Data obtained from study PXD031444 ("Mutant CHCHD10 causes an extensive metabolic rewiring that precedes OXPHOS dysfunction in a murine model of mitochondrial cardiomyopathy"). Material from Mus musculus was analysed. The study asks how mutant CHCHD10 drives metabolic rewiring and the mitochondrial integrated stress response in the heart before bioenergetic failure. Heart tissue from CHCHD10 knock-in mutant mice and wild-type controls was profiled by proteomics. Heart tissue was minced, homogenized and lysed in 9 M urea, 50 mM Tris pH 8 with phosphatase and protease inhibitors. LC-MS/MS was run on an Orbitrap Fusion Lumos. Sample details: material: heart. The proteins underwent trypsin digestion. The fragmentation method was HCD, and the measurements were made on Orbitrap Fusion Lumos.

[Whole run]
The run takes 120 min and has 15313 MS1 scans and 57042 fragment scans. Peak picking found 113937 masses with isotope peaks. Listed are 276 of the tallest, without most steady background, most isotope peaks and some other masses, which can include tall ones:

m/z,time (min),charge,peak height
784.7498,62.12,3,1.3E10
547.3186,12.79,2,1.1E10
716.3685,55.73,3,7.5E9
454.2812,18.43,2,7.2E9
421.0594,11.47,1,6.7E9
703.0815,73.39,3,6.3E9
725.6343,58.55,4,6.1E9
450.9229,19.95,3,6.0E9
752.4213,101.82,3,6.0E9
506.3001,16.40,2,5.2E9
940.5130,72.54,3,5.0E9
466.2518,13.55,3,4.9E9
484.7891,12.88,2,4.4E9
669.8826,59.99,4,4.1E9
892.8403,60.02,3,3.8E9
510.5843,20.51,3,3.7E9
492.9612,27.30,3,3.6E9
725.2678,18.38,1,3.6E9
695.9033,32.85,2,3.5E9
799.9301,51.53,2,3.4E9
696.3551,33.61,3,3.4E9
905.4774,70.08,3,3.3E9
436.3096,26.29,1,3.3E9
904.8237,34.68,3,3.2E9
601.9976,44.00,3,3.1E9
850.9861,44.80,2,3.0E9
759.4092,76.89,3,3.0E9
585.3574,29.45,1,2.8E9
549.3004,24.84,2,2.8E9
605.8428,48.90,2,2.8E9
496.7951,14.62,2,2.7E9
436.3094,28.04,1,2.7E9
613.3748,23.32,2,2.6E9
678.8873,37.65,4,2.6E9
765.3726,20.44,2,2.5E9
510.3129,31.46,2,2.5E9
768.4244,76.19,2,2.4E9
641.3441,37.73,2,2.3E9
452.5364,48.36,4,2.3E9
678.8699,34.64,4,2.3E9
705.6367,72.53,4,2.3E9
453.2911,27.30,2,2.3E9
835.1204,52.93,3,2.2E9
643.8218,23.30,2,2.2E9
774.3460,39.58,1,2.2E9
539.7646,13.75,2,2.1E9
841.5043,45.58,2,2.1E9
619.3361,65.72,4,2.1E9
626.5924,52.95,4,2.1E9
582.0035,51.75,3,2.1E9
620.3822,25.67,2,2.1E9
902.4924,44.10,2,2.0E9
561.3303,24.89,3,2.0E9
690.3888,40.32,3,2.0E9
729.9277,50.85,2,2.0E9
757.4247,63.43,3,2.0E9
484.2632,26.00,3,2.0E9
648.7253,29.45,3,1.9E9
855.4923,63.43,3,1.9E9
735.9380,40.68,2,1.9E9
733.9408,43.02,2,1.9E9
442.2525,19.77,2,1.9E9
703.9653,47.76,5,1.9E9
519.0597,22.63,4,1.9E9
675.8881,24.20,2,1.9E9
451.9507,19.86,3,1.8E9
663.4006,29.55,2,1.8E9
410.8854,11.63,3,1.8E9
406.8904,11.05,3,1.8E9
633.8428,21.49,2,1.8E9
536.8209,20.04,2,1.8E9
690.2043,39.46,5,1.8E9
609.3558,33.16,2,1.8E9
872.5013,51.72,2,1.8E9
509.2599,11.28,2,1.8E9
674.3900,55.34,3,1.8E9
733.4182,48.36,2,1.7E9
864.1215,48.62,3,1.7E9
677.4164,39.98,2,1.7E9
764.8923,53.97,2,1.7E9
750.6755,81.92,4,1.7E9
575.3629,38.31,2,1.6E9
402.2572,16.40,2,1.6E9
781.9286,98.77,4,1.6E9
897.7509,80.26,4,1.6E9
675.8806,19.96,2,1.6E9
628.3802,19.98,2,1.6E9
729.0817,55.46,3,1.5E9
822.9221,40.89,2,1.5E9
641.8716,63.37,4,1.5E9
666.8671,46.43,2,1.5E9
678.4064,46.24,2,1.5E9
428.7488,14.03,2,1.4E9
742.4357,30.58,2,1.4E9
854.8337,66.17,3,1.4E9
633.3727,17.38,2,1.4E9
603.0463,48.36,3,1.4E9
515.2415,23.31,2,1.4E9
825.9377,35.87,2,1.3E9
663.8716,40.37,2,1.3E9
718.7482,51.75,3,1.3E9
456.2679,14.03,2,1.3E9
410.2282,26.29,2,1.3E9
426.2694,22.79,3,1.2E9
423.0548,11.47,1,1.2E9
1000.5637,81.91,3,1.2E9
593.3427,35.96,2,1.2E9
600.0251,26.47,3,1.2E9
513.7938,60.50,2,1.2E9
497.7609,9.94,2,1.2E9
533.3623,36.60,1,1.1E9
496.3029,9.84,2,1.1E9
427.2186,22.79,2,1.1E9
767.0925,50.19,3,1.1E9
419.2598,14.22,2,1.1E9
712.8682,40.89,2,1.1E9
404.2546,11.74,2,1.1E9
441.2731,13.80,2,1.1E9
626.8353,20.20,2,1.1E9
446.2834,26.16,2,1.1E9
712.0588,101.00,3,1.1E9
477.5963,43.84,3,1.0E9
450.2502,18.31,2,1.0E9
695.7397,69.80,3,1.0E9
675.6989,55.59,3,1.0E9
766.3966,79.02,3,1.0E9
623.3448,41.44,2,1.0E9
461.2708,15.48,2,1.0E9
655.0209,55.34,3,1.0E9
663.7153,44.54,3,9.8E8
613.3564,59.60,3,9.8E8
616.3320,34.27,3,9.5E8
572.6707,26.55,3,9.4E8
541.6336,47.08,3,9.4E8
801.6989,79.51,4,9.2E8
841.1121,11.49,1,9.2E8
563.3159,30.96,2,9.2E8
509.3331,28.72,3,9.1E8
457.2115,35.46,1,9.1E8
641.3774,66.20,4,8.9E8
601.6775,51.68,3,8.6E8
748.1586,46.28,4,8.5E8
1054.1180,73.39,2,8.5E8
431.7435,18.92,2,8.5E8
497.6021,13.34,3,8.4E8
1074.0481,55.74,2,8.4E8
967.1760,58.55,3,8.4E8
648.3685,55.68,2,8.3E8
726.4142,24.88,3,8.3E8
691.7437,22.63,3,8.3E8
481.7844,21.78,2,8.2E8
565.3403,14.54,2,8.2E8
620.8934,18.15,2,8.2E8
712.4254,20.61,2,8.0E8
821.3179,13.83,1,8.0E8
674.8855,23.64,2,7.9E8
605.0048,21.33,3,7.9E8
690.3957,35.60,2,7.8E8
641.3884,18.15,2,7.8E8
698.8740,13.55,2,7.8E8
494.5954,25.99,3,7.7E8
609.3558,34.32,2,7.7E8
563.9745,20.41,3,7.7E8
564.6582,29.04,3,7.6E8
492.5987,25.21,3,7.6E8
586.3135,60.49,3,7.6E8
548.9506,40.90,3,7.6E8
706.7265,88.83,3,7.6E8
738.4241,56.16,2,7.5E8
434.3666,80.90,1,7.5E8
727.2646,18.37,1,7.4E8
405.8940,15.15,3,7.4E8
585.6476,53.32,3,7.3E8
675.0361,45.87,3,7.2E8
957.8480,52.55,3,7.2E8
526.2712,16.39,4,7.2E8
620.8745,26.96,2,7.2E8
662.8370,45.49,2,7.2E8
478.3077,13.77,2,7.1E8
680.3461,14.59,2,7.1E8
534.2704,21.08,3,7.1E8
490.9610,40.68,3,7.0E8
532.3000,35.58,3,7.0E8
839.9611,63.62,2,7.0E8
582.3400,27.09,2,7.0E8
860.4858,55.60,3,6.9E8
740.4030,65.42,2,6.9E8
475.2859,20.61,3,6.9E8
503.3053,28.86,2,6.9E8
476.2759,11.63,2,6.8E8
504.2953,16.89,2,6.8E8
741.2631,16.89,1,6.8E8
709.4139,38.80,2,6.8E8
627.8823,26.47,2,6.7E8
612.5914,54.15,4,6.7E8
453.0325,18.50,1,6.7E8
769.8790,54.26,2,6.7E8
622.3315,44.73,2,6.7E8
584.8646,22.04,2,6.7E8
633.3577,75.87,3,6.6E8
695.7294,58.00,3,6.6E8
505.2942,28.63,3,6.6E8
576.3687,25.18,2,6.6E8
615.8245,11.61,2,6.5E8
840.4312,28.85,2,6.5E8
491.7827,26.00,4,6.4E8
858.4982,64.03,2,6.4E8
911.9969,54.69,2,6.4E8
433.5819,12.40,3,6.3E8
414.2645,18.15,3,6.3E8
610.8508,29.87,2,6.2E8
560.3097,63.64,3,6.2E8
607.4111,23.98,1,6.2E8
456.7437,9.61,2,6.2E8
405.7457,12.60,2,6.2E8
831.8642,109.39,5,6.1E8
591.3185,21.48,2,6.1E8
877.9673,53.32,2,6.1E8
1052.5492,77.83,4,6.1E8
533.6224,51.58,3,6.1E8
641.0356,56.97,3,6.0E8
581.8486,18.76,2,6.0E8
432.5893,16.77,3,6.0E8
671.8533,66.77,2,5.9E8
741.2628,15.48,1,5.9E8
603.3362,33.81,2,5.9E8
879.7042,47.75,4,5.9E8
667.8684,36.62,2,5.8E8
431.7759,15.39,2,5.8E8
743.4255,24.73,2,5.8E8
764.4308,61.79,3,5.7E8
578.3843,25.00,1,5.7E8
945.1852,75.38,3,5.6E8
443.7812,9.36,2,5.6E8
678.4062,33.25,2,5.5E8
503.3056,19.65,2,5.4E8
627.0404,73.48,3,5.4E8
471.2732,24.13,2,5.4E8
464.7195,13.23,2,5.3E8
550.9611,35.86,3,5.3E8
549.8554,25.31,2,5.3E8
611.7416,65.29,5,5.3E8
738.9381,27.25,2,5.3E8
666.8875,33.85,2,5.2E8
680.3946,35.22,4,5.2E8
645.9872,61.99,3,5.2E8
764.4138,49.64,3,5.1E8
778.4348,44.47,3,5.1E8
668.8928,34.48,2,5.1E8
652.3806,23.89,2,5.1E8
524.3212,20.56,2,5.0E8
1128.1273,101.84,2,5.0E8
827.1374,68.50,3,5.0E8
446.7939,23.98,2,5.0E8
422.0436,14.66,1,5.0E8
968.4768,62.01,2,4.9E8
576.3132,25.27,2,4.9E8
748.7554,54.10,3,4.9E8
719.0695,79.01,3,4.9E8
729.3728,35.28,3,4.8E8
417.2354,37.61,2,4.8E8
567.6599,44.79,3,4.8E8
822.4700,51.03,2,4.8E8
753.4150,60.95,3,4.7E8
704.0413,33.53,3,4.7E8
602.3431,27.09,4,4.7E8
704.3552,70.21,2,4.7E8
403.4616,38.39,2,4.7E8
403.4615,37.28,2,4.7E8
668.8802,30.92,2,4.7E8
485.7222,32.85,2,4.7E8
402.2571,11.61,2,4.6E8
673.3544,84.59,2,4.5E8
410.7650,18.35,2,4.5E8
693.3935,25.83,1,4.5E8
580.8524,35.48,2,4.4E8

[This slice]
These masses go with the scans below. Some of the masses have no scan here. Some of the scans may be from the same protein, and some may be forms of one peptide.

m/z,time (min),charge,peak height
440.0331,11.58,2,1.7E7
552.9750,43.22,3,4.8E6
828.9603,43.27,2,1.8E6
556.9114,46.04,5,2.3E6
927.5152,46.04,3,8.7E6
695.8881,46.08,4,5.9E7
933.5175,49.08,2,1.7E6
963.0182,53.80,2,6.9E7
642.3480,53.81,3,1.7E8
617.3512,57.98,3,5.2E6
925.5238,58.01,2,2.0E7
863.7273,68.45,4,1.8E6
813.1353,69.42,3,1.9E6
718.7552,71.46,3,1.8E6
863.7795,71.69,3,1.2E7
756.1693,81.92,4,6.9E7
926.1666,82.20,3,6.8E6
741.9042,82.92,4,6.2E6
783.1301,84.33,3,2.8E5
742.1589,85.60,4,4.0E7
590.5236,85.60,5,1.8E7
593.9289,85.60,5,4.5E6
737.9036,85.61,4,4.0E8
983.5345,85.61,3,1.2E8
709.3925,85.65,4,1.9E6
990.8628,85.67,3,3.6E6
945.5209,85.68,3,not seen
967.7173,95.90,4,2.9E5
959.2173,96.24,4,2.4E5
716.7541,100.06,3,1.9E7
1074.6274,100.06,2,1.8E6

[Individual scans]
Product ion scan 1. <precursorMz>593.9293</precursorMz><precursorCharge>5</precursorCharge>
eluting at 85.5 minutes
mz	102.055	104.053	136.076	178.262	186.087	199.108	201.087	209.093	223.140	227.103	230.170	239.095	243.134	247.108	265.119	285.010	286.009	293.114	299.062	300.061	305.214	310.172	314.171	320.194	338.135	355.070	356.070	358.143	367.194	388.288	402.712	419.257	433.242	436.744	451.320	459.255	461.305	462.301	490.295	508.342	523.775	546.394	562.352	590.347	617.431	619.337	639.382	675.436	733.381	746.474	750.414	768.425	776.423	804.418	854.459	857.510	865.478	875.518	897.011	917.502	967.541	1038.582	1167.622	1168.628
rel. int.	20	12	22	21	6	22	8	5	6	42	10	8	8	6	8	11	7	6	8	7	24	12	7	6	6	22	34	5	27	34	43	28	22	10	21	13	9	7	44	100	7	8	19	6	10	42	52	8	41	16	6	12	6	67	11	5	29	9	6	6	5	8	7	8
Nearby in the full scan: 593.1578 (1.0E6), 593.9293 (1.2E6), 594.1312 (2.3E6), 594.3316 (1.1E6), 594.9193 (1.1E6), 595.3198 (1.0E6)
Ion assignments:
  451.320 y1
  508.342 y2
  639.382 y3
  320.194 y3^2
  768.425 y4
  419.257 b1
  490.295 b2
  619.337 b3
  733.381 b4
  804.418 b5
  917.502 b6
  750.414 y4-H2O
  462.301 a2
  776.423 a5
  186.087 internal NA
  201.087 internal AE
  243.134 internal IE
  265.119 internal EY-CO
  293.114 internal EY
  314.171 internal AIE
  546.394 internal LK(tmtpro)
  562.352 internal K(tmtpro)E
  617.431 internal ALK(tmtpro)
  675.436 internal LK(tmtpro)E
  746.474 internal EALK(tmtpro)
  854.459 internal K(tmtpro)EYE
  102.055 E immonium
  104.053 M immonium
  136.076 Y immonium
  305.214 tag ion
Candidates:
#1 (tmtpro)-NAENAIEALK(tmtpro)EYEP(ox)EMGK(tmtpro) selected as M+1 | strong, 90%
Source protein: Sarcoplasmic/endoplasmic reticulum calcium ATPase 2 (Atp2a2, O55143) (or a close relative)

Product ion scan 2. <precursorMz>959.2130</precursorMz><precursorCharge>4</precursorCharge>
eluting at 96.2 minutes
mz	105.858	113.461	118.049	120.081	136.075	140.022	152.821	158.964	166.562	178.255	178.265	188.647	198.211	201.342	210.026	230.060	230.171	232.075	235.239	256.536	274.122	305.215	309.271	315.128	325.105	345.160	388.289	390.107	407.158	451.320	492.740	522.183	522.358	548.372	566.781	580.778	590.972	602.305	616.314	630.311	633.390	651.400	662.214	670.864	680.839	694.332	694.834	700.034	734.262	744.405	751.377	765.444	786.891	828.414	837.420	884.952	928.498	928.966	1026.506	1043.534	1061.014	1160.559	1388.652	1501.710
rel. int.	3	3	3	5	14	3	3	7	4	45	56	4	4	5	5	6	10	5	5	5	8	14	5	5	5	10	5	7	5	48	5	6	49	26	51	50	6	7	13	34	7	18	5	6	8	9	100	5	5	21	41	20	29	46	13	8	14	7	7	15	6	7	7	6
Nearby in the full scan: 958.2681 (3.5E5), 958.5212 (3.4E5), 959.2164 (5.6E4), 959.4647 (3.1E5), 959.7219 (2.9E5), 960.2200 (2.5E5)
Ion assignments:
  451.320 y1
  522.358 y2
  651.400 y3
  765.444 y4
  928.498 y5
  1043.534 y6
  602.305 b2
  1160.559 b7
  580.778 b7^2
  630.311 b8^2
  1388.652 b9
  694.834 b9^2
  751.377 b10^2
  786.891 b11^2
  837.420 b12^2
  633.390 y3-H2O
  1026.506 y6-NH3
  828.414 b12-H2O^2
  884.952 b13-H2O^2
  232.075 internal C(cam)A
  274.122 internal IC(cam)
  315.128 internal NEA
  345.160 internal IC(cam)A
  390.107 internal C(cam)ND
  407.158 internal YNE
  522.183 internal DYNE
  136.075 Y immonium
  305.215 tag ion
Candidates:
#1 (tmtpro)-C(cam)HQYD(-h2o)GLVELATIC(cam)ALC(cam)NDSALDYNEAK(tmtpro) | very weak, 35%
Source protein: Sarcoplasmic/endoplasmic reticulum calcium ATPase 2 (Atp2a2, O55143), if the peptide is right

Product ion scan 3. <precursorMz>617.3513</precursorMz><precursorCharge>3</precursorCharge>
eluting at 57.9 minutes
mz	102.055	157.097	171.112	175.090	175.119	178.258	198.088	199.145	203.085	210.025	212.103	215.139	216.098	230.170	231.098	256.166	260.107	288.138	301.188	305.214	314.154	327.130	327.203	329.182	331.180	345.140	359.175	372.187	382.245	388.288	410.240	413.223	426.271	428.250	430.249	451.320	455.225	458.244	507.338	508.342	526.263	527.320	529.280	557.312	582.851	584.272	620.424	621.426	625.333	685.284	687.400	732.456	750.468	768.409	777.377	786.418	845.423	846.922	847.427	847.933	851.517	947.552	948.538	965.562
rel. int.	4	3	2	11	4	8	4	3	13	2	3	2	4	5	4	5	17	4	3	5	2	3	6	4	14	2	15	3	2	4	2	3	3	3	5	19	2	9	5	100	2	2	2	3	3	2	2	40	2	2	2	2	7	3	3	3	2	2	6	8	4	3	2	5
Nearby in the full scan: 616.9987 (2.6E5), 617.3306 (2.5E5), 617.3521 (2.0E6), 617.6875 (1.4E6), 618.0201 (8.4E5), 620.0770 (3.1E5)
Ion assignments:
  451.320 y1
  508.342 y2
  621.426 y3
  750.468 y4
  851.517 y5
  965.562 y6
  203.085 b2
  260.107 b3
  359.175 b4
  458.244 b5
  557.312 b6
  786.418 b9
  732.456 y4-H2O
  947.552 y6-H2O
  948.538 y6-NH3
  768.409 b9-H2O
  175.090 a2
  331.180 a4
  430.249 a5
  157.097 internal GV
  171.112 internal VA
  198.088 internal NT-H2O
  199.145 internal VV
  216.098 internal NT
  231.098 internal TE
  256.166 internal GVV
  288.138 internal MGV
  327.130 internal NTE-H2O
  329.182 internal VATG
  345.140 internal NTE
  372.187 internal TGVN
  102.055 E immonium
  305.214 tag ion
Candidates:
#1 AMGVVVATGVNTEIGK(tmtpro) | very strong, 99%
Source protein: Sarcoplasmic/endoplasmic reticulum calcium ATPase 2 (Atp2a2, O55143)

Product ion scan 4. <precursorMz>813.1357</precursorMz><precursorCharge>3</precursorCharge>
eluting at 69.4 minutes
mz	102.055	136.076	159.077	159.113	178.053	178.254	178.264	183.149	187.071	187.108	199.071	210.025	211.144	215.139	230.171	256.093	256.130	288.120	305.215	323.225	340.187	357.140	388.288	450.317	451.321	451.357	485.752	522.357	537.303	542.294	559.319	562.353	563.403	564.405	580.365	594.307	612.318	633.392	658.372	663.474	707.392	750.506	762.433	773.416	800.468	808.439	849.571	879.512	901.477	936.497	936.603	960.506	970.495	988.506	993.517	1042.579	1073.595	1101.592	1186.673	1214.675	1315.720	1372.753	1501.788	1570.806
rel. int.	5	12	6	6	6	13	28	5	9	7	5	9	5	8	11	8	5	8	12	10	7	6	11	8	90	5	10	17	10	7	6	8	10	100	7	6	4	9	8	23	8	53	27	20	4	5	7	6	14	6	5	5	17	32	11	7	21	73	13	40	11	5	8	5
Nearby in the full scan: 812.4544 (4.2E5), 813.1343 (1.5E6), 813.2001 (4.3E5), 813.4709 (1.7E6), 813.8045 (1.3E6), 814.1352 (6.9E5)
Ion assignments:
  451.321 y1
  564.405 y2
  663.474 y3
  750.506 y4
  849.571 y5
  936.603 y6
  559.319 b5
  773.416 b7
  901.477 b8
  988.506 b9
  1101.592 b10
  1214.675 b11
  1315.720 b12
  1372.753 b13
  1501.788 b14
  542.294 b5-NH3
  970.495 b9-H2O
  485.752 b9-H2O^2
  1570.806 b15-H2O
  960.506 a9
  1073.595 a10
  1186.673 a11
  159.077 internal TG
  159.113 internal SV-CO
  187.071 internal GE
  187.108 internal SV
  215.139 internal TL
  288.120 internal TGE
  102.055 E immonium
  305.215 tag ion
Candidates:
#1 STTLRVDQSILTGESVSVIK(tmtpro) | very strong, 99%
Source protein: Sarcoplasmic/endoplasmic reticulum calcium ATPase 2 (Atp2a2, O55143) (or a close relative)

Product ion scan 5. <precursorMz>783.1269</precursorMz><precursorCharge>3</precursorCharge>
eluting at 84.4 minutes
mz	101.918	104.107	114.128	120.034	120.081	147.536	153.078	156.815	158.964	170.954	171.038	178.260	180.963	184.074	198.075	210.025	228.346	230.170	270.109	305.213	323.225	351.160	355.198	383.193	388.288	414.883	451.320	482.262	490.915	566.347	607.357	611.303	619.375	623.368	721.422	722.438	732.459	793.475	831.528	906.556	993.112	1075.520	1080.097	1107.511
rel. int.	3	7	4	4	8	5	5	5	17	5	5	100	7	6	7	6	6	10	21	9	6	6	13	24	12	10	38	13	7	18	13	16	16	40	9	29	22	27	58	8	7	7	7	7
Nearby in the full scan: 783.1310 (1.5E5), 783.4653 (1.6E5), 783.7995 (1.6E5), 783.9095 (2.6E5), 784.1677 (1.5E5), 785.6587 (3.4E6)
Ion assignments:
  451.320 y1
  566.347 y2
  623.368 y3
  722.438 y4
  793.475 y5
  906.556 y6
  619.375 b3
  732.459 b4
  831.528 b5
  607.357 b9^2
  721.422 b11^2
  270.109 internal PGD
  383.193 internal PGDI
  482.262 internal PGDIV
  611.303 internal PGDIVE
  305.213 tag ion
Candidates:
#1 AK(tmtpro)DIVPGDIVEIAVGDK(tmtpro) | very strong, 99%
Source protein: Sarcoplasmic/endoplasmic reticulum calcium ATPase 2 (Atp2a2, O55143)

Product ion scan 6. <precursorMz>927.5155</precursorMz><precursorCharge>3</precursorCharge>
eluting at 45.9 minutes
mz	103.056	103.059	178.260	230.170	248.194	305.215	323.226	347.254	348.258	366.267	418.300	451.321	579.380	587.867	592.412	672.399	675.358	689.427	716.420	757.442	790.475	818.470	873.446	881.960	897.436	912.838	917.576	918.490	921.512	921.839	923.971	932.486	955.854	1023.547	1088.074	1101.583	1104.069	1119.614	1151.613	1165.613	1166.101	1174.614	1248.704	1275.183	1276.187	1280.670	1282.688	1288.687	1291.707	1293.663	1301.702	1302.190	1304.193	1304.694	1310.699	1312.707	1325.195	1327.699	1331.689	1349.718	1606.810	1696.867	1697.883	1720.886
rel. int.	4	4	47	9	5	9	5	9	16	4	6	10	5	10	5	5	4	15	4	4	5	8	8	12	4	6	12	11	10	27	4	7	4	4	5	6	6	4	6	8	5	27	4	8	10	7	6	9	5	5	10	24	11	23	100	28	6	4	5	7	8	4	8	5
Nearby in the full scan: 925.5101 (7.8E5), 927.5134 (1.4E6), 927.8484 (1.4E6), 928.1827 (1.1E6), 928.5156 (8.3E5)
Ion assignments:
  451.321 y1
  579.380 y2
  917.576 y5
  587.867 y7^2
  716.420 y9^2
  1104.069 y16^2
  418.300 b1
  689.427 b3
  818.470 b4
  1119.614 b7
  1349.718 b9
  675.358 b9^2
  1606.810 b11
  881.960 b12^2
  932.486 b13^2
  1101.583 b16^2
  1165.613 b17^2
  672.399 b3-NH3
  1331.689 b9-H2O
  873.446 b12-NH3^2
  923.971 b13-NH3^2
  790.475 a4
  921.512 p-H2O^3
  921.839 p-NH3^3
  305.215 tag ion
Candidates:
#1 (tmtpro)-IRDEMVATEQERTPLQQK(tmtpro) | very strong, 99%
Source protein: Sarcoplasmic/endoplasmic reticulum calcium ATPase 2 (Atp2a2, O55143)

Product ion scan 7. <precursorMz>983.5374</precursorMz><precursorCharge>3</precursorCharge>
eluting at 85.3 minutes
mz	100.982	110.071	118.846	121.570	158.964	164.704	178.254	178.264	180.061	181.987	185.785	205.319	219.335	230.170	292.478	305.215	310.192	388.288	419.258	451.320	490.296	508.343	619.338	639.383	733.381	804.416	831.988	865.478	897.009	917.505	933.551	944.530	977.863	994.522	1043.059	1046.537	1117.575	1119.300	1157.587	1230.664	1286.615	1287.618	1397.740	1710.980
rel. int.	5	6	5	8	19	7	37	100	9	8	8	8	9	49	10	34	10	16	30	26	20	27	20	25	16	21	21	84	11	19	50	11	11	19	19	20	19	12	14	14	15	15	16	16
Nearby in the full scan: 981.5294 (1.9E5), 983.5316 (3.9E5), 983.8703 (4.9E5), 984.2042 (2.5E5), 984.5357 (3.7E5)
Ion assignments:
  451.320 y1
  508.343 y2
  639.383 y3
  865.478 y5
  994.522 y6
  1157.587 y7
  1286.615 y8
  419.258 b1
  490.296 b2
  619.338 b3
  733.381 b4
  804.416 b5
  917.505 b6
  1046.537 b7
  1117.575 b8
  1230.664 b9
  831.988 b10^2
  977.863 p-NH3^3
  305.215 tag ion
  1287.618 y8 iso1
Candidates:
#1 (tmtpro)-NAENAIEALK(tmtpro)EYEPEMGK(tmtpro) | very strong, 99%
Source protein: Sarcoplasmic/endoplasmic reticulum calcium ATPase 2 (Atp2a2, O55143) (or a close relative)

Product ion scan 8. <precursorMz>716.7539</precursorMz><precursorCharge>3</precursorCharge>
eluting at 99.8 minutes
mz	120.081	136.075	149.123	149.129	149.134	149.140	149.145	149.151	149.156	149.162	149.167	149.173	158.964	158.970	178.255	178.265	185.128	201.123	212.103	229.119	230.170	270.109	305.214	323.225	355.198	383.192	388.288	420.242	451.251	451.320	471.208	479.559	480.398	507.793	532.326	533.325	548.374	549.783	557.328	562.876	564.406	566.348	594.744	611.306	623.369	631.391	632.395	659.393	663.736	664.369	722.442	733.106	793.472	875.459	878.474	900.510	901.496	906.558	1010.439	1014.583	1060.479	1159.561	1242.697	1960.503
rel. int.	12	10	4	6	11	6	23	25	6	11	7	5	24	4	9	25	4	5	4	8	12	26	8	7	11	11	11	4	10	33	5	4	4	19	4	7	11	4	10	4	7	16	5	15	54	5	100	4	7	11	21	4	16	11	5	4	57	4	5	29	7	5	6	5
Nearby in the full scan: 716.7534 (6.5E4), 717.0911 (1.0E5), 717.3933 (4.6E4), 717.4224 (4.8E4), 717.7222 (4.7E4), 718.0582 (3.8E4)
Compared with scan 5, this peptide measures about 199.12 Da lighter. Recurring here: that scan's y1, y2, y3, y4, y5 and y6. Moved by the same mass: scan 5's b5 to 632.395 (b3 here).
Ion assignments:
  451.320 y1
  566.348 y2
  623.369 y3
  722.442 y4
  793.472 y5
  906.558 y6
  420.242 b1
  533.325 b2
  632.395 b3
  901.496 b6
  1014.583 b7
  1242.697 b9
  185.128 internal IA
  201.123 internal DI-CO
  229.119 internal DI
  270.109 internal PGD
  383.192 internal PGDI
  611.306 internal PGDIVE
  305.214 tag ion
Candidates:
#1 (tmtpro)-DIVPGDIVEIAVGDK(tmtpro) | very strong, 99%
Source protein: Sarcoplasmic/endoplasmic reticulum calcium ATPase 2 (Atp2a2, O55143)

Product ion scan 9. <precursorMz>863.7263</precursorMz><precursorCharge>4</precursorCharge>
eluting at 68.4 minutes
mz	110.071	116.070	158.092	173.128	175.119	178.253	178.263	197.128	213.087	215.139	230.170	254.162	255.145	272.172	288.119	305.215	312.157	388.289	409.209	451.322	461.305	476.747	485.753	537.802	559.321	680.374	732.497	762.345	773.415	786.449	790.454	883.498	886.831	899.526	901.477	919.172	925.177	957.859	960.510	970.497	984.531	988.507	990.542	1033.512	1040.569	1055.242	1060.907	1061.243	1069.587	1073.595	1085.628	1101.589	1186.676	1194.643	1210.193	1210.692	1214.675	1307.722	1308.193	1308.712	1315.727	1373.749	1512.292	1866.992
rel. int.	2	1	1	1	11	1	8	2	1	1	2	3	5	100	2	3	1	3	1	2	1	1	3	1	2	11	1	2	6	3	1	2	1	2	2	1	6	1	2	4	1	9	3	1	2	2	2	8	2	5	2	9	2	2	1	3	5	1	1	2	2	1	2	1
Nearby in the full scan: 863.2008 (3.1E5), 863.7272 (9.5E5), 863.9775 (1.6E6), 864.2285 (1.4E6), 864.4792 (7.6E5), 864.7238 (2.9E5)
Relative to scan 4, the neutral mass is about 1014.49 Da heavier. Recurring here: scan 4's b5, b7, b8, b9, b10, b11 and b12.
Ion assignments:
  175.119 y1
  272.172 y2
  680.374 y6
  1033.512 y9
  1040.569 y16^2
  559.321 b5
  773.415 b7
  901.477 b8
  988.507 b9
  1101.589 b10
  1214.675 b11
  1315.727 b12
  1210.193 b20^2
  1060.907 b27^3
  158.092 y1-NH3
  254.162 y2-H2O
  255.145 y2-NH3
  970.497 b9-H2O
  485.753 b9-H2O^2
  960.510 a9
  1073.595 a10
  1186.676 a11
  197.128 internal PV
  213.087 internal DP
  215.139 internal TL
  288.119 internal TGE
  312.157 internal DPV
  409.209 internal DPVP
  732.497 internal SVIK(tmtpro)
  786.449 internal K(tmtpro)HTD
  110.071 H immonium
  305.215 tag ion
  1210.692 b20^2 iso1
Candidates:
#1 STTLRVDQSILTGESVSVIK(tmtpro)HTDPVPDPR | strong, 90%
Source protein: Sarcoplasmic/endoplasmic reticulum calcium ATPase 2 (Atp2a2, O55143) (or a close relative)

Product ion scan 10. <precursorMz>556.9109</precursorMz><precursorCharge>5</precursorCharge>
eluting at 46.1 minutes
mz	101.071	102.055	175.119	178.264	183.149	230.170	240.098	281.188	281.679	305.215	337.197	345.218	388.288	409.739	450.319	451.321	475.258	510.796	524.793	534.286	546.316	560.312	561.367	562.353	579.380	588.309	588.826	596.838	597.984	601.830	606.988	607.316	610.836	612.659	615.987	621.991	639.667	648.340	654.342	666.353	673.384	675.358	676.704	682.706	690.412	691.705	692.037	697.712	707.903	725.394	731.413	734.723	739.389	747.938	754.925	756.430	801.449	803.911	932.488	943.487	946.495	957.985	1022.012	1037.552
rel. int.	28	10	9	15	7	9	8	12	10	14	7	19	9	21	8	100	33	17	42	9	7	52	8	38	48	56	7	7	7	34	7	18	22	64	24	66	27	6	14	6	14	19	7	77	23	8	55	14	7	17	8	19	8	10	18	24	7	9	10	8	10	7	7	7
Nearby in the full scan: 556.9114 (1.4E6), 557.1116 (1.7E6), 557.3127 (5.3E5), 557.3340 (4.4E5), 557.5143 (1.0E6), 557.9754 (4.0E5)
Same neutral mass as scan 6, at another charge and at about the same time. The peaks in common include scan 6's b9^2, b13^2, y1 and y2.
Ion assignments:
  451.321 y1
  579.380 y2
  345.218 b3^2
  409.739 b4^2
  475.258 b5^2
  524.793 b6^2
  560.312 b7^2
  610.836 b8^2
  675.358 b9^2
  739.389 b10^2
  803.911 b11^2
  588.309 b12^3
  932.488 b13^2
  621.991 b13^3
  654.342 b14^3
  1037.552 b15^2
  692.037 b15^3
  734.723 b16^3
  561.367 y2-H2O
  562.353 y2-NH3
  281.679 y2-NH3^2
  690.412 y3-NH3
  707.903 y9-NH3^2
  801.449 b4-NH3
  601.830 b8-H2O^2
  666.353 b9-H2O^2
  101.071 Q immonium
  102.055 E immonium
  305.215 tag ion
Candidates:
#1 (tmtpro)-IRDEMVATEQERTPLQQK(tmtpro) | very strong, 99%
Source protein: Sarcoplasmic/endoplasmic reticulum calcium ATPase 2 (Atp2a2, O55143)

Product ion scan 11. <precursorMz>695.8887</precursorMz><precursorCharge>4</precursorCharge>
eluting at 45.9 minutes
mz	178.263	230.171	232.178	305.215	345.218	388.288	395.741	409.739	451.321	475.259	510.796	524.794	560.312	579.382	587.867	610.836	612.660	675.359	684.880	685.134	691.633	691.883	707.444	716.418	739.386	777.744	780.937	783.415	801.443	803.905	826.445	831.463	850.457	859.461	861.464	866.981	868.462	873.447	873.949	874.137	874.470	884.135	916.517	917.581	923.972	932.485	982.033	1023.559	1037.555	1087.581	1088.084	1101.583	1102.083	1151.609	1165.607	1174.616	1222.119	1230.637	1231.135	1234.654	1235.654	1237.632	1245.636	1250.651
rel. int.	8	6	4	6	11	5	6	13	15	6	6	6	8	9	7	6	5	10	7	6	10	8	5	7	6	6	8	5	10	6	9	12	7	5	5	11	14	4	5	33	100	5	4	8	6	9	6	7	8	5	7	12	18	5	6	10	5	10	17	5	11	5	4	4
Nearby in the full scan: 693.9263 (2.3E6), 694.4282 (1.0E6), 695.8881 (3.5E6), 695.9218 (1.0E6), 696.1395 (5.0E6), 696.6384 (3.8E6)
Same neutral mass as scan 6, in a different charge state and at about the same time. Shared peaks include scan 6's b13^2, b16^2, b17^2, y1, y2, y5, y7^2 and y9^2.
Ion assignments:
  451.321 y1
  579.382 y2
  707.444 y3
  917.581 y5
  587.867 y7^2
  716.418 y9^2
  780.937 y10^2
  831.463 y11^2
  866.981 y12^2
  916.517 y13^2
  982.033 y14^2
  345.218 b3^2
  409.739 b4^2
  475.259 b5^2
  524.794 b6^2
  560.312 b7^2
  610.836 b8^2
  675.359 b9^2
  739.386 b10^2
  803.905 b11^2
  932.485 b13^2
  1037.555 b15^2
  1101.583 b16^2
  1165.607 b17^2
  801.443 b4-NH3
  873.447 b12-NH3^2
  923.972 b13-NH3^2
  691.633 p-NH3^4
  305.215 tag ion
  691.883 p-NH3^4 iso1
  873.949 b12-NH3^2 iso1
  1102.083 b16^2 iso1
Candidates:
#1 (tmtpro)-IRDEMVATEQERTPLQQK(tmtpro) | very strong, 99%
Source protein: Sarcoplasmic/endoplasmic reticulum calcium ATPase 2 (Atp2a2, O55143)

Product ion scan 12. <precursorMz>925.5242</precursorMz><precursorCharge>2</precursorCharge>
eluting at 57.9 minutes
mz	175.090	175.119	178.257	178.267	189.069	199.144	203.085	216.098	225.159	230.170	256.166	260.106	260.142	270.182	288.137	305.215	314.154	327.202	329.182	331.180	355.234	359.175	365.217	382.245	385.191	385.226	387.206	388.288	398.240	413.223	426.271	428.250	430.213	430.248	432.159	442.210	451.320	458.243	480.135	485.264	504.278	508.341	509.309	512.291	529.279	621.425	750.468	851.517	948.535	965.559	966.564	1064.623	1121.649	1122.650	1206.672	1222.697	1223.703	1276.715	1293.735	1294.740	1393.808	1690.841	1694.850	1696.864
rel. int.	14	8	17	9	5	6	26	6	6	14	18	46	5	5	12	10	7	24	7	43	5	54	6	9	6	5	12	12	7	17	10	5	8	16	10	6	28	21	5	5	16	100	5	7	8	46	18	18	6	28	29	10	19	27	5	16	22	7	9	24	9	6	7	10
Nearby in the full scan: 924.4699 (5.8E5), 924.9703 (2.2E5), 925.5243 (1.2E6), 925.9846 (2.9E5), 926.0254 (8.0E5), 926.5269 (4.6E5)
Same neutral mass as scan 3, at another charge and at about the same time. Recurring here: that scan's b4, b5, y1, y2, y3, y4, y5 and y6.
Ion assignments:
  451.320 y1
  508.341 y2
  621.425 y3
  750.468 y4
  851.517 y5
  965.559 y6
  1064.623 y7
  1121.649 y8
  1222.697 y9
  1293.735 y10
  203.085 b2
  260.106 b3
  359.175 b4
  458.243 b5
  948.535 y6-NH3
  1276.715 y10-NH3
  175.090 a2
  331.180 a4
  430.248 a5
  189.069 internal MG
  199.144 internal VV
  216.098 internal NT
  256.166 internal GVV
  270.182 internal VVA
  288.137 internal MGV
  329.182 internal VATG
  355.234 internal GVVV
  387.206 internal MGVV
  305.215 tag ion
  966.564 y6 iso1
  1223.703 y9 iso1
Candidates:
#1 AMGVVVATGVNTEIGK(tmtpro) | very strong, 99%
Source protein: Sarcoplasmic/endoplasmic reticulum calcium ATPase 2 (Atp2a2, O55143)

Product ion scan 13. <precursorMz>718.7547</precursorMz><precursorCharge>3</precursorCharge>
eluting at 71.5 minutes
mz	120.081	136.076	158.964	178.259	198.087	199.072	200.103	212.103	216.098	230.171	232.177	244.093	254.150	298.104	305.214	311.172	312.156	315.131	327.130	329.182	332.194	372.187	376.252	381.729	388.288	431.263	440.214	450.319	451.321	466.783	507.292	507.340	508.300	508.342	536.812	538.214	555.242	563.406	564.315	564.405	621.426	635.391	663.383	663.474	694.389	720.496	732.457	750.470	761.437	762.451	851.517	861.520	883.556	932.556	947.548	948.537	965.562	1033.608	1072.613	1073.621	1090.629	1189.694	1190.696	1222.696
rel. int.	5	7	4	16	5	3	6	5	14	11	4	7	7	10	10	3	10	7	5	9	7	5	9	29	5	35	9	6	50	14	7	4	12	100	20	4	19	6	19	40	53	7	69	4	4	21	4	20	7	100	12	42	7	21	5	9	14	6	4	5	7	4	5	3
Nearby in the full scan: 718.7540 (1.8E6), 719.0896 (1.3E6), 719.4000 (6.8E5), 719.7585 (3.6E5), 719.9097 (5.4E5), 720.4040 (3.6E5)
Relative to scan 12, this peptide measures about 304.21 Da heavier. Shared peaks include scan 12's y1, y2, y3, y4, y5, y6 and y9. Shifted by that mass: scan 12's b2 to 507.292, b3 to 564.315, b4 to 663.383, b5 to 762.451.
Ion assignments:
  451.321 y1
  508.342 y2
  621.426 y3
  750.470 y4
  851.517 y5
  965.562 y6
  1222.696 y9
  376.252 b1
  507.292 b2
  564.315 b3
  663.383 b4
  762.451 b5
  861.520 b6
  932.556 b7
  1033.608 b8
  1090.629 b9
  1189.694 b10
  732.457 y4-H2O
  947.548 y6-H2O
  948.537 y6-NH3
  1072.613 b9-H2O
  635.391 a4
  198.087 internal NT-H2O
  216.098 internal NT
  329.182 internal VATG
  372.187 internal TGVN
  305.214 tag ion
  1073.621 b9-H2O iso1
  1190.696 b10 iso1
Candidates:
#1 (tmtpro)-AMGVVVATGVNTEIGK(tmtpro) | very strong, 99%
Source protein: Sarcoplasmic/endoplasmic reticulum calcium ATPase 2 (Atp2a2, O55143)

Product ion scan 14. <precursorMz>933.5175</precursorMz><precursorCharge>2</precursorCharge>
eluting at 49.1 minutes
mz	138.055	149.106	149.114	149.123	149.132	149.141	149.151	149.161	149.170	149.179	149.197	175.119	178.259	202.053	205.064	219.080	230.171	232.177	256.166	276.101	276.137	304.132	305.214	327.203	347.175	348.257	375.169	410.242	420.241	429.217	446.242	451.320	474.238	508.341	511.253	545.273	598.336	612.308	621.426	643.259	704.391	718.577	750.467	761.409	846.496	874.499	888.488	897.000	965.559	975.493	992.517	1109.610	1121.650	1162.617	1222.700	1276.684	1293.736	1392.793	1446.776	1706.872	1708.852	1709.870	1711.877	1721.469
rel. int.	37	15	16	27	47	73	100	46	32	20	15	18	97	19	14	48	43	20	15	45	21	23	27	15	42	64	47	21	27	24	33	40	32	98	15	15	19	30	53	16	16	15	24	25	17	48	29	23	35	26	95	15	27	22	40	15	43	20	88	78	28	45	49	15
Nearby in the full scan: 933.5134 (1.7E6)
Relative to scan 12, the neutral mass is about 15.99 Da heavier. The peaks in common include that scan's y1, y2, y3, y4, y6, y8, y9 and y10. Shifted by that mass: scan 12's b3 to 276.101, b4 to 375.169, b5 to 474.238.
Ion assignments:
  451.320 y1
  508.341 y2
  621.426 y3
  750.467 y4
  965.559 y6
  1121.650 y8
  1222.700 y9
  1293.736 y10
  1392.793 y11
  219.080 b2
  276.101 b3
  375.169 b4
  474.238 b5
  410.242 b5-CH4SO
  347.175 a4
  446.242 a5
  256.166 internal GVV
  304.132 internal M(ox)GV
  305.214 tag ion
Candidates:
#1 AM(ox)GVVVATGVNTEIGK(tmtpro) | very strong, 99%
Source protein: Sarcoplasmic/endoplasmic reticulum calcium ATPase 2 (Atp2a2, O55143)

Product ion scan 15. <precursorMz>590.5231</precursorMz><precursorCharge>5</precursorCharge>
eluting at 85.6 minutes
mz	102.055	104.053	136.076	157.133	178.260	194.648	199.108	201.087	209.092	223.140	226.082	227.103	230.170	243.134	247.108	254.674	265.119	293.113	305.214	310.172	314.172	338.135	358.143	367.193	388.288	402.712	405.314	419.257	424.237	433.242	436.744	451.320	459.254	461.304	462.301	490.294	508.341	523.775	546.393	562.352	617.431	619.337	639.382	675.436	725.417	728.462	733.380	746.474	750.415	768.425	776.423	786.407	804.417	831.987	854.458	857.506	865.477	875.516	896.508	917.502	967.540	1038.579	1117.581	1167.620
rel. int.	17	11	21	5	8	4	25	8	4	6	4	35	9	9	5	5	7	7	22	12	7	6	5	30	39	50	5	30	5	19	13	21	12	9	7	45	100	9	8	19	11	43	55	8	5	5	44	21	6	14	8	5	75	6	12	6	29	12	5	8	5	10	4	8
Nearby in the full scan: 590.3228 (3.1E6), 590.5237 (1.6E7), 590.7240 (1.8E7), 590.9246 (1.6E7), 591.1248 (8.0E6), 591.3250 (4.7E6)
The same neutral mass as scan 7, at another charge and at about the same time. The peaks in common include that scan's b5, b6, b8, b10^2, y1, y2, y3 and y5.
Ion assignments:
  451.320 y1
  508.341 y2
  254.674 y2^2
  639.382 y3
  768.425 y4
  865.477 y5
  433.242 y5^2
  419.257 b1
  490.294 b2
  619.337 b3
  733.380 b4
  804.417 b5
  917.502 b6
  1117.581 b8
  831.987 b10^2
  896.508 b11^2
  750.415 y4-H2O
  424.237 y5-H2O^2
  786.407 b5-H2O
  462.301 a2
  776.423 a5
  199.108 internal EP-CO
  201.087 internal AE
  209.092 internal EP-H2O
  227.103 internal EP
  243.134 internal IE
  265.119 internal EY-CO
  293.113 internal EY
  314.172 internal AIE
  358.143 internal PEM
  546.393 internal LK(tmtpro)
  562.352 internal K(tmtpro)E
  617.431 internal ALK(tmtpro)
  675.436 internal LK(tmtpro)E
  725.417 internal K(tmtpro)EY
  746.474 internal EALK(tmtpro)
  854.458 internal K(tmtpro)EYE
  102.055 E immonium
  104.053 M immonium
  136.076 Y immonium
  305.214 tag ion
Candidates:
#1 (tmtpro)-NAENAIEALK(tmtpro)EYEPEMGK(tmtpro) | very strong, 99%
Source protein: Sarcoplasmic/endoplasmic reticulum calcium ATPase 2 (Atp2a2, O55143) (or a close relative)

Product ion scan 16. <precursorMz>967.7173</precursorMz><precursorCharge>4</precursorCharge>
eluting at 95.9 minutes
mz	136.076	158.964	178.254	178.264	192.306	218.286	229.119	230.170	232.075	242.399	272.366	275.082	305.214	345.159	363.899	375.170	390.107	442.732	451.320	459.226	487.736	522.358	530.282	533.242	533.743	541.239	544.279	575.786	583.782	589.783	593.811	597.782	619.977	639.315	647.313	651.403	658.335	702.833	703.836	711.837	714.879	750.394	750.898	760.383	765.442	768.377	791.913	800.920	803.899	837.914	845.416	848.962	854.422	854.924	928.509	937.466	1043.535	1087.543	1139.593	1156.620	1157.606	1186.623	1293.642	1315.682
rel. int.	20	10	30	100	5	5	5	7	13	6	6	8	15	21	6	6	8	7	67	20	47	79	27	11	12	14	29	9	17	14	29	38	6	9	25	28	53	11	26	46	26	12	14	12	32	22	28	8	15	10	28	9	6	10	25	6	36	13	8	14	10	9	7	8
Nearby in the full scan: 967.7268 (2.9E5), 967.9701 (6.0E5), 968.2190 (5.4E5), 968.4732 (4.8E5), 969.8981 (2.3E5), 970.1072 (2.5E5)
Ion assignments:
  451.320 y1
  522.358 y2
  651.403 y3
  765.442 y4
  928.509 y5
  1043.535 y6
  1156.620 y7
  541.239 b6^2
  597.782 b7^2
  647.313 b8^2
  711.837 b9^2
  768.377 b10^2
  803.899 b11^2
  854.422 b12^2
  1139.593 y7-NH3
  702.833 b9-H2O^2
  845.416 b12-H2O^2
  229.119 internal VE
  232.075 internal C(cam)A
  275.082 internal C(cam)N
  345.159 internal IC(cam)A
  375.170 internal TIC(cam)
  390.107 internal C(cam)ND
  136.076 Y immonium
  305.214 tag ion
  854.924 b12^2 iso1
Candidates:
#1 (tmtpro)-C(cam)H(ox)QYDGLVELATIC(cam)ALC(cam)NDSALDYNEAK(tmtpro) | moderate, 65%
Source protein: Sarcoplasmic/endoplasmic reticulum calcium ATPase 2 (Atp2a2, O55143), if the peptide is right

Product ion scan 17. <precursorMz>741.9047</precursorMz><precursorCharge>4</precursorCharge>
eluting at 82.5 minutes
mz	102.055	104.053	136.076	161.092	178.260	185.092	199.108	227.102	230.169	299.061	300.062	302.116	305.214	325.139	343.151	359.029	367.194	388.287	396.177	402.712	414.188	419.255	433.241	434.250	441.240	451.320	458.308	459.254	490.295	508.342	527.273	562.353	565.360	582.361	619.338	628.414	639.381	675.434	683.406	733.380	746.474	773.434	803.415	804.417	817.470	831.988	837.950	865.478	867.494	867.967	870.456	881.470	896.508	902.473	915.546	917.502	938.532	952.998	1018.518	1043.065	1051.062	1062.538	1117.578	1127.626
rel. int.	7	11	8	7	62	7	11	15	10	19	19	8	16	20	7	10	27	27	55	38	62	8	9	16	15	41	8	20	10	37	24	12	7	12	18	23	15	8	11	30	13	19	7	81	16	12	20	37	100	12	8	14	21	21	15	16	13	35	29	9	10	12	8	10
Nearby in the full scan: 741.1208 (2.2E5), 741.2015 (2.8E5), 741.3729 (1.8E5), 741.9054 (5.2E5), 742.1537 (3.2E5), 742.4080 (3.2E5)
Against scan 7, the neutral mass is about 16.00 Da heavier. The peaks in common include scan 7's b3, b4, b5, b6, b8, b10^2, y1 and y2. Moved by the same mass: scan 7's y5 to 881.470.
Ion assignments:
  451.320 y1
  508.342 y2
  881.470 y5
  441.240 y5^2
  867.967 y9^2
  419.255 b1
  490.295 b2
  619.338 b3
  733.380 b4
  804.417 b5
  917.502 b6
  1117.578 b8
  831.988 b10^2
  896.508 b11^2
  817.470 y5-CH4SO
  675.434 internal LK(tmtpro)E
  746.474 internal EALK(tmtpro)
  102.055 E immonium
  104.053 M immonium
  136.076 Y immonium
  305.214 tag ion
Candidates:
#1 (tmtpro)-NAENAIEALK(tmtpro)EYEPEM(ox)GK(tmtpro) | strong, 95%
Source protein: Sarcoplasmic/endoplasmic reticulum calcium ATPase 2 (Atp2a2, O55143) (or a close relative)

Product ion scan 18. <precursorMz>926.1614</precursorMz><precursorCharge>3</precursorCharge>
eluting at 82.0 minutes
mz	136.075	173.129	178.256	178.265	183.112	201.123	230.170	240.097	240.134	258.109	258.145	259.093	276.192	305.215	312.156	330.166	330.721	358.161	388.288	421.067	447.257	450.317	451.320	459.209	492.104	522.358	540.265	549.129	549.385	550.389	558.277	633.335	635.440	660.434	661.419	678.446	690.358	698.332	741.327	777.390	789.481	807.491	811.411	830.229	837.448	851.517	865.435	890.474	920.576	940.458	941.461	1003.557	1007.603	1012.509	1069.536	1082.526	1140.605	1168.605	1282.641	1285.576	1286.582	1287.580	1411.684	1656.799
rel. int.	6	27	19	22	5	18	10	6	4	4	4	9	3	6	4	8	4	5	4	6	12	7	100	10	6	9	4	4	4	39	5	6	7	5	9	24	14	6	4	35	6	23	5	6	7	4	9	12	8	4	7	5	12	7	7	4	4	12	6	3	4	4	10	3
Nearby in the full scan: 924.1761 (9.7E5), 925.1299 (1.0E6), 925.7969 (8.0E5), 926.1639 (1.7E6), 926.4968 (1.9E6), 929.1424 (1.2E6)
Ion assignments:
  451.320 y1
  550.389 y2
  678.446 y3
  807.491 y4
  920.576 y5
  1007.603 y6
  201.123 b2
  330.166 b3
  459.209 b4
  558.277 b5
  865.435 b8
  1012.509 b9
  1069.536 b10
  1168.605 b11
  1282.641 b12
  1411.684 b13
  1656.799 b16
  660.434 y3-H2O
  661.419 y3-NH3
  789.481 y4-H2O
  183.112 b2-H2O
  312.156 b3-H2O
  540.265 b5-H2O
  173.129 a2
  837.448 a8
  1140.605 a11
  240.097 internal EQ-H2O
  240.134 internal GLS-H2O
  258.109 internal EQ
  258.145 internal GLS
  259.093 internal EE
  358.161 internal VEE
  305.215 tag ion
Candidates:
#1 TVEEVLGHFGVNESTGLSLEQVK(tmtpro) | very strong, 99%
Source protein: Sarcoplasmic/endoplasmic reticulum calcium ATPase 2 (Atp2a2, O55143)

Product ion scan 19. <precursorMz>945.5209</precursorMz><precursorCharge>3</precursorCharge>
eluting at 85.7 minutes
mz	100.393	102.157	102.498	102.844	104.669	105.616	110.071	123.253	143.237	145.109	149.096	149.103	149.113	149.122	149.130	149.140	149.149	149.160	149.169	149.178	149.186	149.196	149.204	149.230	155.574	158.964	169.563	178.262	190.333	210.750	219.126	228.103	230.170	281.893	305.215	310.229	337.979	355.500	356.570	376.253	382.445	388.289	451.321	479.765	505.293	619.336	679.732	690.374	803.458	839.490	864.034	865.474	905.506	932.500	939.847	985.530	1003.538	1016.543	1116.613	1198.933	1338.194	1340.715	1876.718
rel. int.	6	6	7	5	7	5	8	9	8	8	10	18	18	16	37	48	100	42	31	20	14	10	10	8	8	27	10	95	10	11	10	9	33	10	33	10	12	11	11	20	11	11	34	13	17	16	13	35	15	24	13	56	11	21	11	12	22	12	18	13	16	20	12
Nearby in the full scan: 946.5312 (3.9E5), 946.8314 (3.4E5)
Against scan 15, this peptide measures about 114.04 Da lighter. The peaks in common include scan 15's y1 and y5. Shifted by that mass: that scan's b2 to 376.253 (b1 here), b3 to 505.293 (b2 here), b4 to 619.336 (b3 here), b5 to 690.374 (b4 here), b6 to 803.458 (b5 here).
Ion assignments:
  451.321 y1
  865.474 y5
  1016.543 y12^2
  376.253 b1
  505.293 b2
  619.336 b3
  690.374 b4
  803.458 b5
  932.500 b6
  1003.538 b7
  1116.613 b8
  839.490 b10^2
  985.530 b12^2
  939.847 p-NH3^3
  305.215 tag ion
Candidates:
#1 (tmtpro)-AENAIEALK(tmtpro)EYEPEMGK(tmtpro) | very strong, 99%
Source protein: Sarcoplasmic/endoplasmic reticulum calcium ATPase 2 (Atp2a2, O55143) (or a close relative)

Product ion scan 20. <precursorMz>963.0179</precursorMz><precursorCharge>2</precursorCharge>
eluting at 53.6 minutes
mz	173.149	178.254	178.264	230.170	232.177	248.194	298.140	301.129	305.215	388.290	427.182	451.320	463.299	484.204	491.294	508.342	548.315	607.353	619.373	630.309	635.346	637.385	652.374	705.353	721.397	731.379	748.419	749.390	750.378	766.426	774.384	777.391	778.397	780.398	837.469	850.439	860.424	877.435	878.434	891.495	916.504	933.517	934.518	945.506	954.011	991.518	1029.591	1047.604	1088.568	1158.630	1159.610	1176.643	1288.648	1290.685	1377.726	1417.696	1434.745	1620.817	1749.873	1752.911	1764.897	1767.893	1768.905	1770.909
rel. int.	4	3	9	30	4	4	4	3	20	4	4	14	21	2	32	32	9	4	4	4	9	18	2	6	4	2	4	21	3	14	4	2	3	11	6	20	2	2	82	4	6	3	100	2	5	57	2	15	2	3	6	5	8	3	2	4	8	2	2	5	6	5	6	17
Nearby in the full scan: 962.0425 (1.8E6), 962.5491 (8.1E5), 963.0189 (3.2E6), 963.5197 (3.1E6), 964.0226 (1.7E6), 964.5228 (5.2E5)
Ion assignments:
  451.320 y1
  508.342 y2
  637.385 y3
  766.426 y4
  837.469 y5
  934.518 y6
  1047.604 y7
  1176.643 y8
  1290.685 y9
  1377.726 y10
  1434.745 y11
  491.294 b1
  548.315 b2
  635.346 b3
  749.390 b4
  878.434 b5
  991.518 b6
  1088.568 b7
  1159.610 b8
  1288.648 b9
  1417.696 b10
  619.373 y3-H2O
  748.419 y4-H2O
  916.504 y6-H2O
  1029.591 y7-H2O
  1158.630 y8-H2O
  731.379 b4-H2O
  860.424 b5-H2O
  463.299 a1
  607.353 a3
  721.397 a4
  850.439 a5
  954.011 p-H2O^2
  298.140 internal PAE
  427.182 internal PAEE
  484.204 internal PAEEG
  305.215 tag ion
Candidates:
#1 (tmtpro)-WGSNELPAEEGK(tmtpro) | very strong, 99%
Source protein: Sarcoplasmic/endoplasmic reticulum calcium ATPase 2 (Atp2a2, O55143)

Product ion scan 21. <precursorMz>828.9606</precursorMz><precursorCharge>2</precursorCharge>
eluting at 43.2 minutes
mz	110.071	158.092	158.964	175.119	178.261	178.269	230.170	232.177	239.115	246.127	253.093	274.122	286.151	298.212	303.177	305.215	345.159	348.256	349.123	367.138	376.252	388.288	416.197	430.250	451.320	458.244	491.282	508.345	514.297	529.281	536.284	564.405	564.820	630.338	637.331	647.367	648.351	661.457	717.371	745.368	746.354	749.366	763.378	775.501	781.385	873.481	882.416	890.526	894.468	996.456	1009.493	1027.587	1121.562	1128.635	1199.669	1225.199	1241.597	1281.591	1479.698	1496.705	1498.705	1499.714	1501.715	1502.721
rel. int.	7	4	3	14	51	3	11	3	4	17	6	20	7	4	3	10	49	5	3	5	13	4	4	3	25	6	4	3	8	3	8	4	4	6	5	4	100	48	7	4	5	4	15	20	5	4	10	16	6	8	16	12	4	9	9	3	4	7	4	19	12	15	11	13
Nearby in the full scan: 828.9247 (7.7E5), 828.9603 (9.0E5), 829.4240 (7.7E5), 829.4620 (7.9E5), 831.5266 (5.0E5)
Ion assignments:
  451.320 y1
  564.405 y2
  661.457 y3
  775.501 y4
  890.526 y5
  1027.587 y6
  514.297 y6^2
  1128.635 y7
  564.820 y7^2
  1199.669 y8
  274.122 b2
  345.159 b3
  458.244 b4
  529.281 b5
  882.416 b8
  996.456 b9
  246.127 a2
  430.250 a4
  298.212 internal LAL
  367.138 internal HDN
  110.071 H immonium
  305.215 tag ion
Candidates:
#1 C(cam)LALATHDNPLK(tmtpro) | very strong, 99%
Source protein: Sarcoplasmic/endoplasmic reticulum calcium ATPase 2 (Atp2a2, O55143)

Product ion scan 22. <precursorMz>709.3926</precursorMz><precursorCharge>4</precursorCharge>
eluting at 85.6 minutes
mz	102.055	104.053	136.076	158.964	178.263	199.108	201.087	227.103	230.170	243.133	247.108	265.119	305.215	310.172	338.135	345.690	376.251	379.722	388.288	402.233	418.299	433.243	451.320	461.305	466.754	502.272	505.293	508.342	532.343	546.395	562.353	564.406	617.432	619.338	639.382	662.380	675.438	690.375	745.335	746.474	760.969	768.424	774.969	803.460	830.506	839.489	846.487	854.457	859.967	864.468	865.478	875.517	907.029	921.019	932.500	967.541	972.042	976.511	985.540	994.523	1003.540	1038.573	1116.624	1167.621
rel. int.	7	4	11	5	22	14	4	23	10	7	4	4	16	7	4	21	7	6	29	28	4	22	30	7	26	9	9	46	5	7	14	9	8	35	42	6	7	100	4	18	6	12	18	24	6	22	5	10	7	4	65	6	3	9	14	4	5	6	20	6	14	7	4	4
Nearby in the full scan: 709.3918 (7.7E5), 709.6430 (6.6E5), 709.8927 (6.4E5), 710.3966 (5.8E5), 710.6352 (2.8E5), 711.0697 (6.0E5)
The same neutral mass as scan 19, at another charge and at about the same time. The peaks in common include that scan's b5, b6, b7, b8, b10^2, b12^2, y1 and y5.
Ion assignments:
  451.320 y1
  508.342 y2
  639.382 y3
  768.424 y4
  865.478 y5
  433.243 y5^2
  994.523 y6
  859.967 y9^2
  376.251 b1
  505.293 b2
  619.338 b3
  690.375 b4
  803.460 b5
  932.500 b6
  1003.540 b7
  1116.624 b8
  774.969 b9^2
  839.489 b10^2
  921.019 b11^2
  985.540 b12^2
  976.511 y6-H2O
  662.380 a4
  199.108 internal EP-CO
  201.087 internal EA
  227.103 internal EP
  243.133 internal IE
  546.395 internal LK(tmtpro)
  562.353 internal K(tmtpro)E
  617.432 internal ALK(tmtpro)
  675.438 internal LK(tmtpro)E
  746.474 internal EALK(tmtpro)
  854.457 internal K(tmtpro)EYE
  102.055 E immonium
  104.053 M immonium
  136.076 Y immonium
  305.215 tag ion
Candidates:
#1 (tmtpro)-AENAIEALK(tmtpro)EYEPEMGK(tmtpro) | very strong, 99%
Source protein: Sarcoplasmic/endoplasmic reticulum calcium ATPase 2 (Atp2a2, O55143) (or a close relative)

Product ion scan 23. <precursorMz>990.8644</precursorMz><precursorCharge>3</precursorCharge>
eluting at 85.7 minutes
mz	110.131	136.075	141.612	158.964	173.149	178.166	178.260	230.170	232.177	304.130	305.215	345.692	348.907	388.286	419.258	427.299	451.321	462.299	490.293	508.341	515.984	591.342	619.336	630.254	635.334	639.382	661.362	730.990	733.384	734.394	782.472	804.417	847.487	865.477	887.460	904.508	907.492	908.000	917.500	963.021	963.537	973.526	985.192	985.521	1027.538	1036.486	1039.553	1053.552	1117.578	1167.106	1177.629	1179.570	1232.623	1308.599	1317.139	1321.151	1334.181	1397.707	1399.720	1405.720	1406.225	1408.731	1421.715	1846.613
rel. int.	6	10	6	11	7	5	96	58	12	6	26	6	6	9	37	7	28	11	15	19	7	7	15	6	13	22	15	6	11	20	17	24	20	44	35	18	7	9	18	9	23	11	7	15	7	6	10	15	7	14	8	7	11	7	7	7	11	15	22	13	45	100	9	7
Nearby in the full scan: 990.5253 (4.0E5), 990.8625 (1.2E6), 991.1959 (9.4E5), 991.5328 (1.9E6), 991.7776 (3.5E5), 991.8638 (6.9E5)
Against scan 7, this peptide measures about 21.98 Da heavier. Shared peaks include scan 7's b4, b5, b6, b8, y1, y2, y3 and y5. Moved by the same mass: scan 7's y8 to 1308.599.
Ion assignments:
  451.321 y1
  508.341 y2
  639.382 y3
  865.477 y5
  1308.599 y8
  963.021 y11^2
  1027.538 y12^2
  419.258 b1
  490.293 b2
  619.336 b3
  733.384 b4
  804.417 b5
  917.500 b6
  1117.578 b8
  907.492 b11^2
  1053.552 b13^2
  1232.623 y16-NH3^2
  462.299 a2
  591.342 a3
  985.192 p-NH3^3
  136.075 Y immonium
  305.215 tag ion
  908.000 b11^2 iso1
  985.521 p-NH3^3 iso1
Candidates:
#1 (tmtpro)-NAENAIEALK(tmtpro)EYEPEMGK(tmtpro) plus a sodium ion in place of a proton (+21.982 Da), site not determined | strong, 90%
Source protein: Sarcoplasmic/endoplasmic reticulum calcium ATPase 2 (Atp2a2, O55143) (or a close relative)

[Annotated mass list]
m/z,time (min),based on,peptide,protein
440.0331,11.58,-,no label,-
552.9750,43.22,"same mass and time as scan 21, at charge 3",C(cam)LALATHDNPLK(tmtpro),Atp2a2
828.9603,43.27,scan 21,C(cam)LALATHDNPLK(tmtpro),Atp2a2
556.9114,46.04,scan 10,(tmtpro)-IRDEMVATEQERTPLQQK(tmtpro),Atp2a2
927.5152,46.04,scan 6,(tmtpro)-IRDEMVATEQERTPLQQK(tmtpro),Atp2a2
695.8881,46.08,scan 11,(tmtpro)-IRDEMVATEQERTPLQQK(tmtpro),Atp2a2
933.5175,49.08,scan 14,AM(ox)GVVVATGVNTEIGK(tmtpro),Atp2a2
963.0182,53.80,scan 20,(tmtpro)-WGSNELPAEEGK(tmtpro),Atp2a2
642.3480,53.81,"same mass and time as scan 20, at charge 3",(tmtpro)-WGSNELPAEEGK(tmtpro),Atp2a2
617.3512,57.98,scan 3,AMGVVVATGVNTEIGK(tmtpro),Atp2a2
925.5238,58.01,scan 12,AMGVVVATGVNTEIGK(tmtpro),Atp2a2
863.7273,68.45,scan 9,STTLRVDQSILTGESVSVIK(tmtpro)HTDPVPDPR,Atp2a2 (or a close relative)
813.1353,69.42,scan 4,STTLRVDQSILTGESVSVIK(tmtpro),Atp2a2 (or a close relative)
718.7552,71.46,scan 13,(tmtpro)-AMGVVVATGVNTEIGK(tmtpro),Atp2a2
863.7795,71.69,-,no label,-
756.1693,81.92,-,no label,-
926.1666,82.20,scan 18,TVEEVLGHFGVNESTGLSLEQVK(tmtpro),Atp2a2
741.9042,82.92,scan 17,(tmtpro)-NAENAIEALK(tmtpro)EYEPEM(ox)GK(tmtpro),Atp2a2 (or a close relative)
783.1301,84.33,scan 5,AK(tmtpro)DIVPGDIVEIAVGDK(tmtpro),Atp2a2
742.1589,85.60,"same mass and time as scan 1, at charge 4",(tmtpro)-NAENAIEALK(tmtpro)EYEP(ox)EMGK(tmtpro) selected as M+1,Atp2a2 (or a close relative)
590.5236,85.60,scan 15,(tmtpro)-NAENAIEALK(tmtpro)EYEPEMGK(tmtpro),Atp2a2 (or a close relative)
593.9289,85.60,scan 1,(tmtpro)-NAENAIEALK(tmtpro)EYEP(ox)EMGK(tmtpro) selected as M+1,Atp2a2 (or a close relative)
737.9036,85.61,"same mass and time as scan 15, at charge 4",(tmtpro)-NAENAIEALK(tmtpro)EYEPEMGK(tmtpro),Atp2a2 (or a close relative)
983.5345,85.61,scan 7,(tmtpro)-NAENAIEALK(tmtpro)EYEPEMGK(tmtpro),Atp2a2 (or a close relative)
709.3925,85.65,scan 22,(tmtpro)-AENAIEALK(tmtpro)EYEPEMGK(tmtpro),Atp2a2 (or a close relative)
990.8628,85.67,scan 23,"(tmtpro)-NAENAIEALK(tmtpro)EYEPEMGK(tmtpro) and a sodium ion in place of a proton (+21.982 Da), position not fixed by the fragments",Atp2a2 (or a close relative)
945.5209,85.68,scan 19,(tmtpro)-AENAIEALK(tmtpro)EYEPEMGK(tmtpro),Atp2a2 (or a close relative)
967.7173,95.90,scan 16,(tmtpro)-C(cam)H(ox)QYDGLVELATIC(cam)ALC(cam)NDSALDYNEAK(tmtpro) (uncertain),"Atp2a2, if the peptide is right"
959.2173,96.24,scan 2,(tmtpro)-C(cam)HQYD(-h2o)GLVELATIC(cam)ALC(cam)NDSALDYNEAK(tmtpro) (only a guess),"Atp2a2, if the peptide is right"
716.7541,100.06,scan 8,(tmtpro)-DIVPGDIVEIAVGDK(tmtpro),Atp2a2
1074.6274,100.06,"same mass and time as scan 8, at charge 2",(tmtpro)-DIVPGDIVEIAVGDK(tmtpro),Atp2a2

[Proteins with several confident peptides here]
- Scans 1, 3, 4, 5, 6, 7, 8, 9, 10, 11, 12, 13, 14, 15, 17, 18, 19, 20, 21, 22 and 23: 11 peptides of Sarcoplasmic/endoplasmic reticulum calcium ATPase 2 (Atp2a2, O55143). These scans cover residues 8-30, 36-47, 111-128, 142-158, 170-198, 219-252 and 560-571 of its 1044 residues. 4 of the peptides could also come from a close relative. Scans 2 and 16 may belong here too.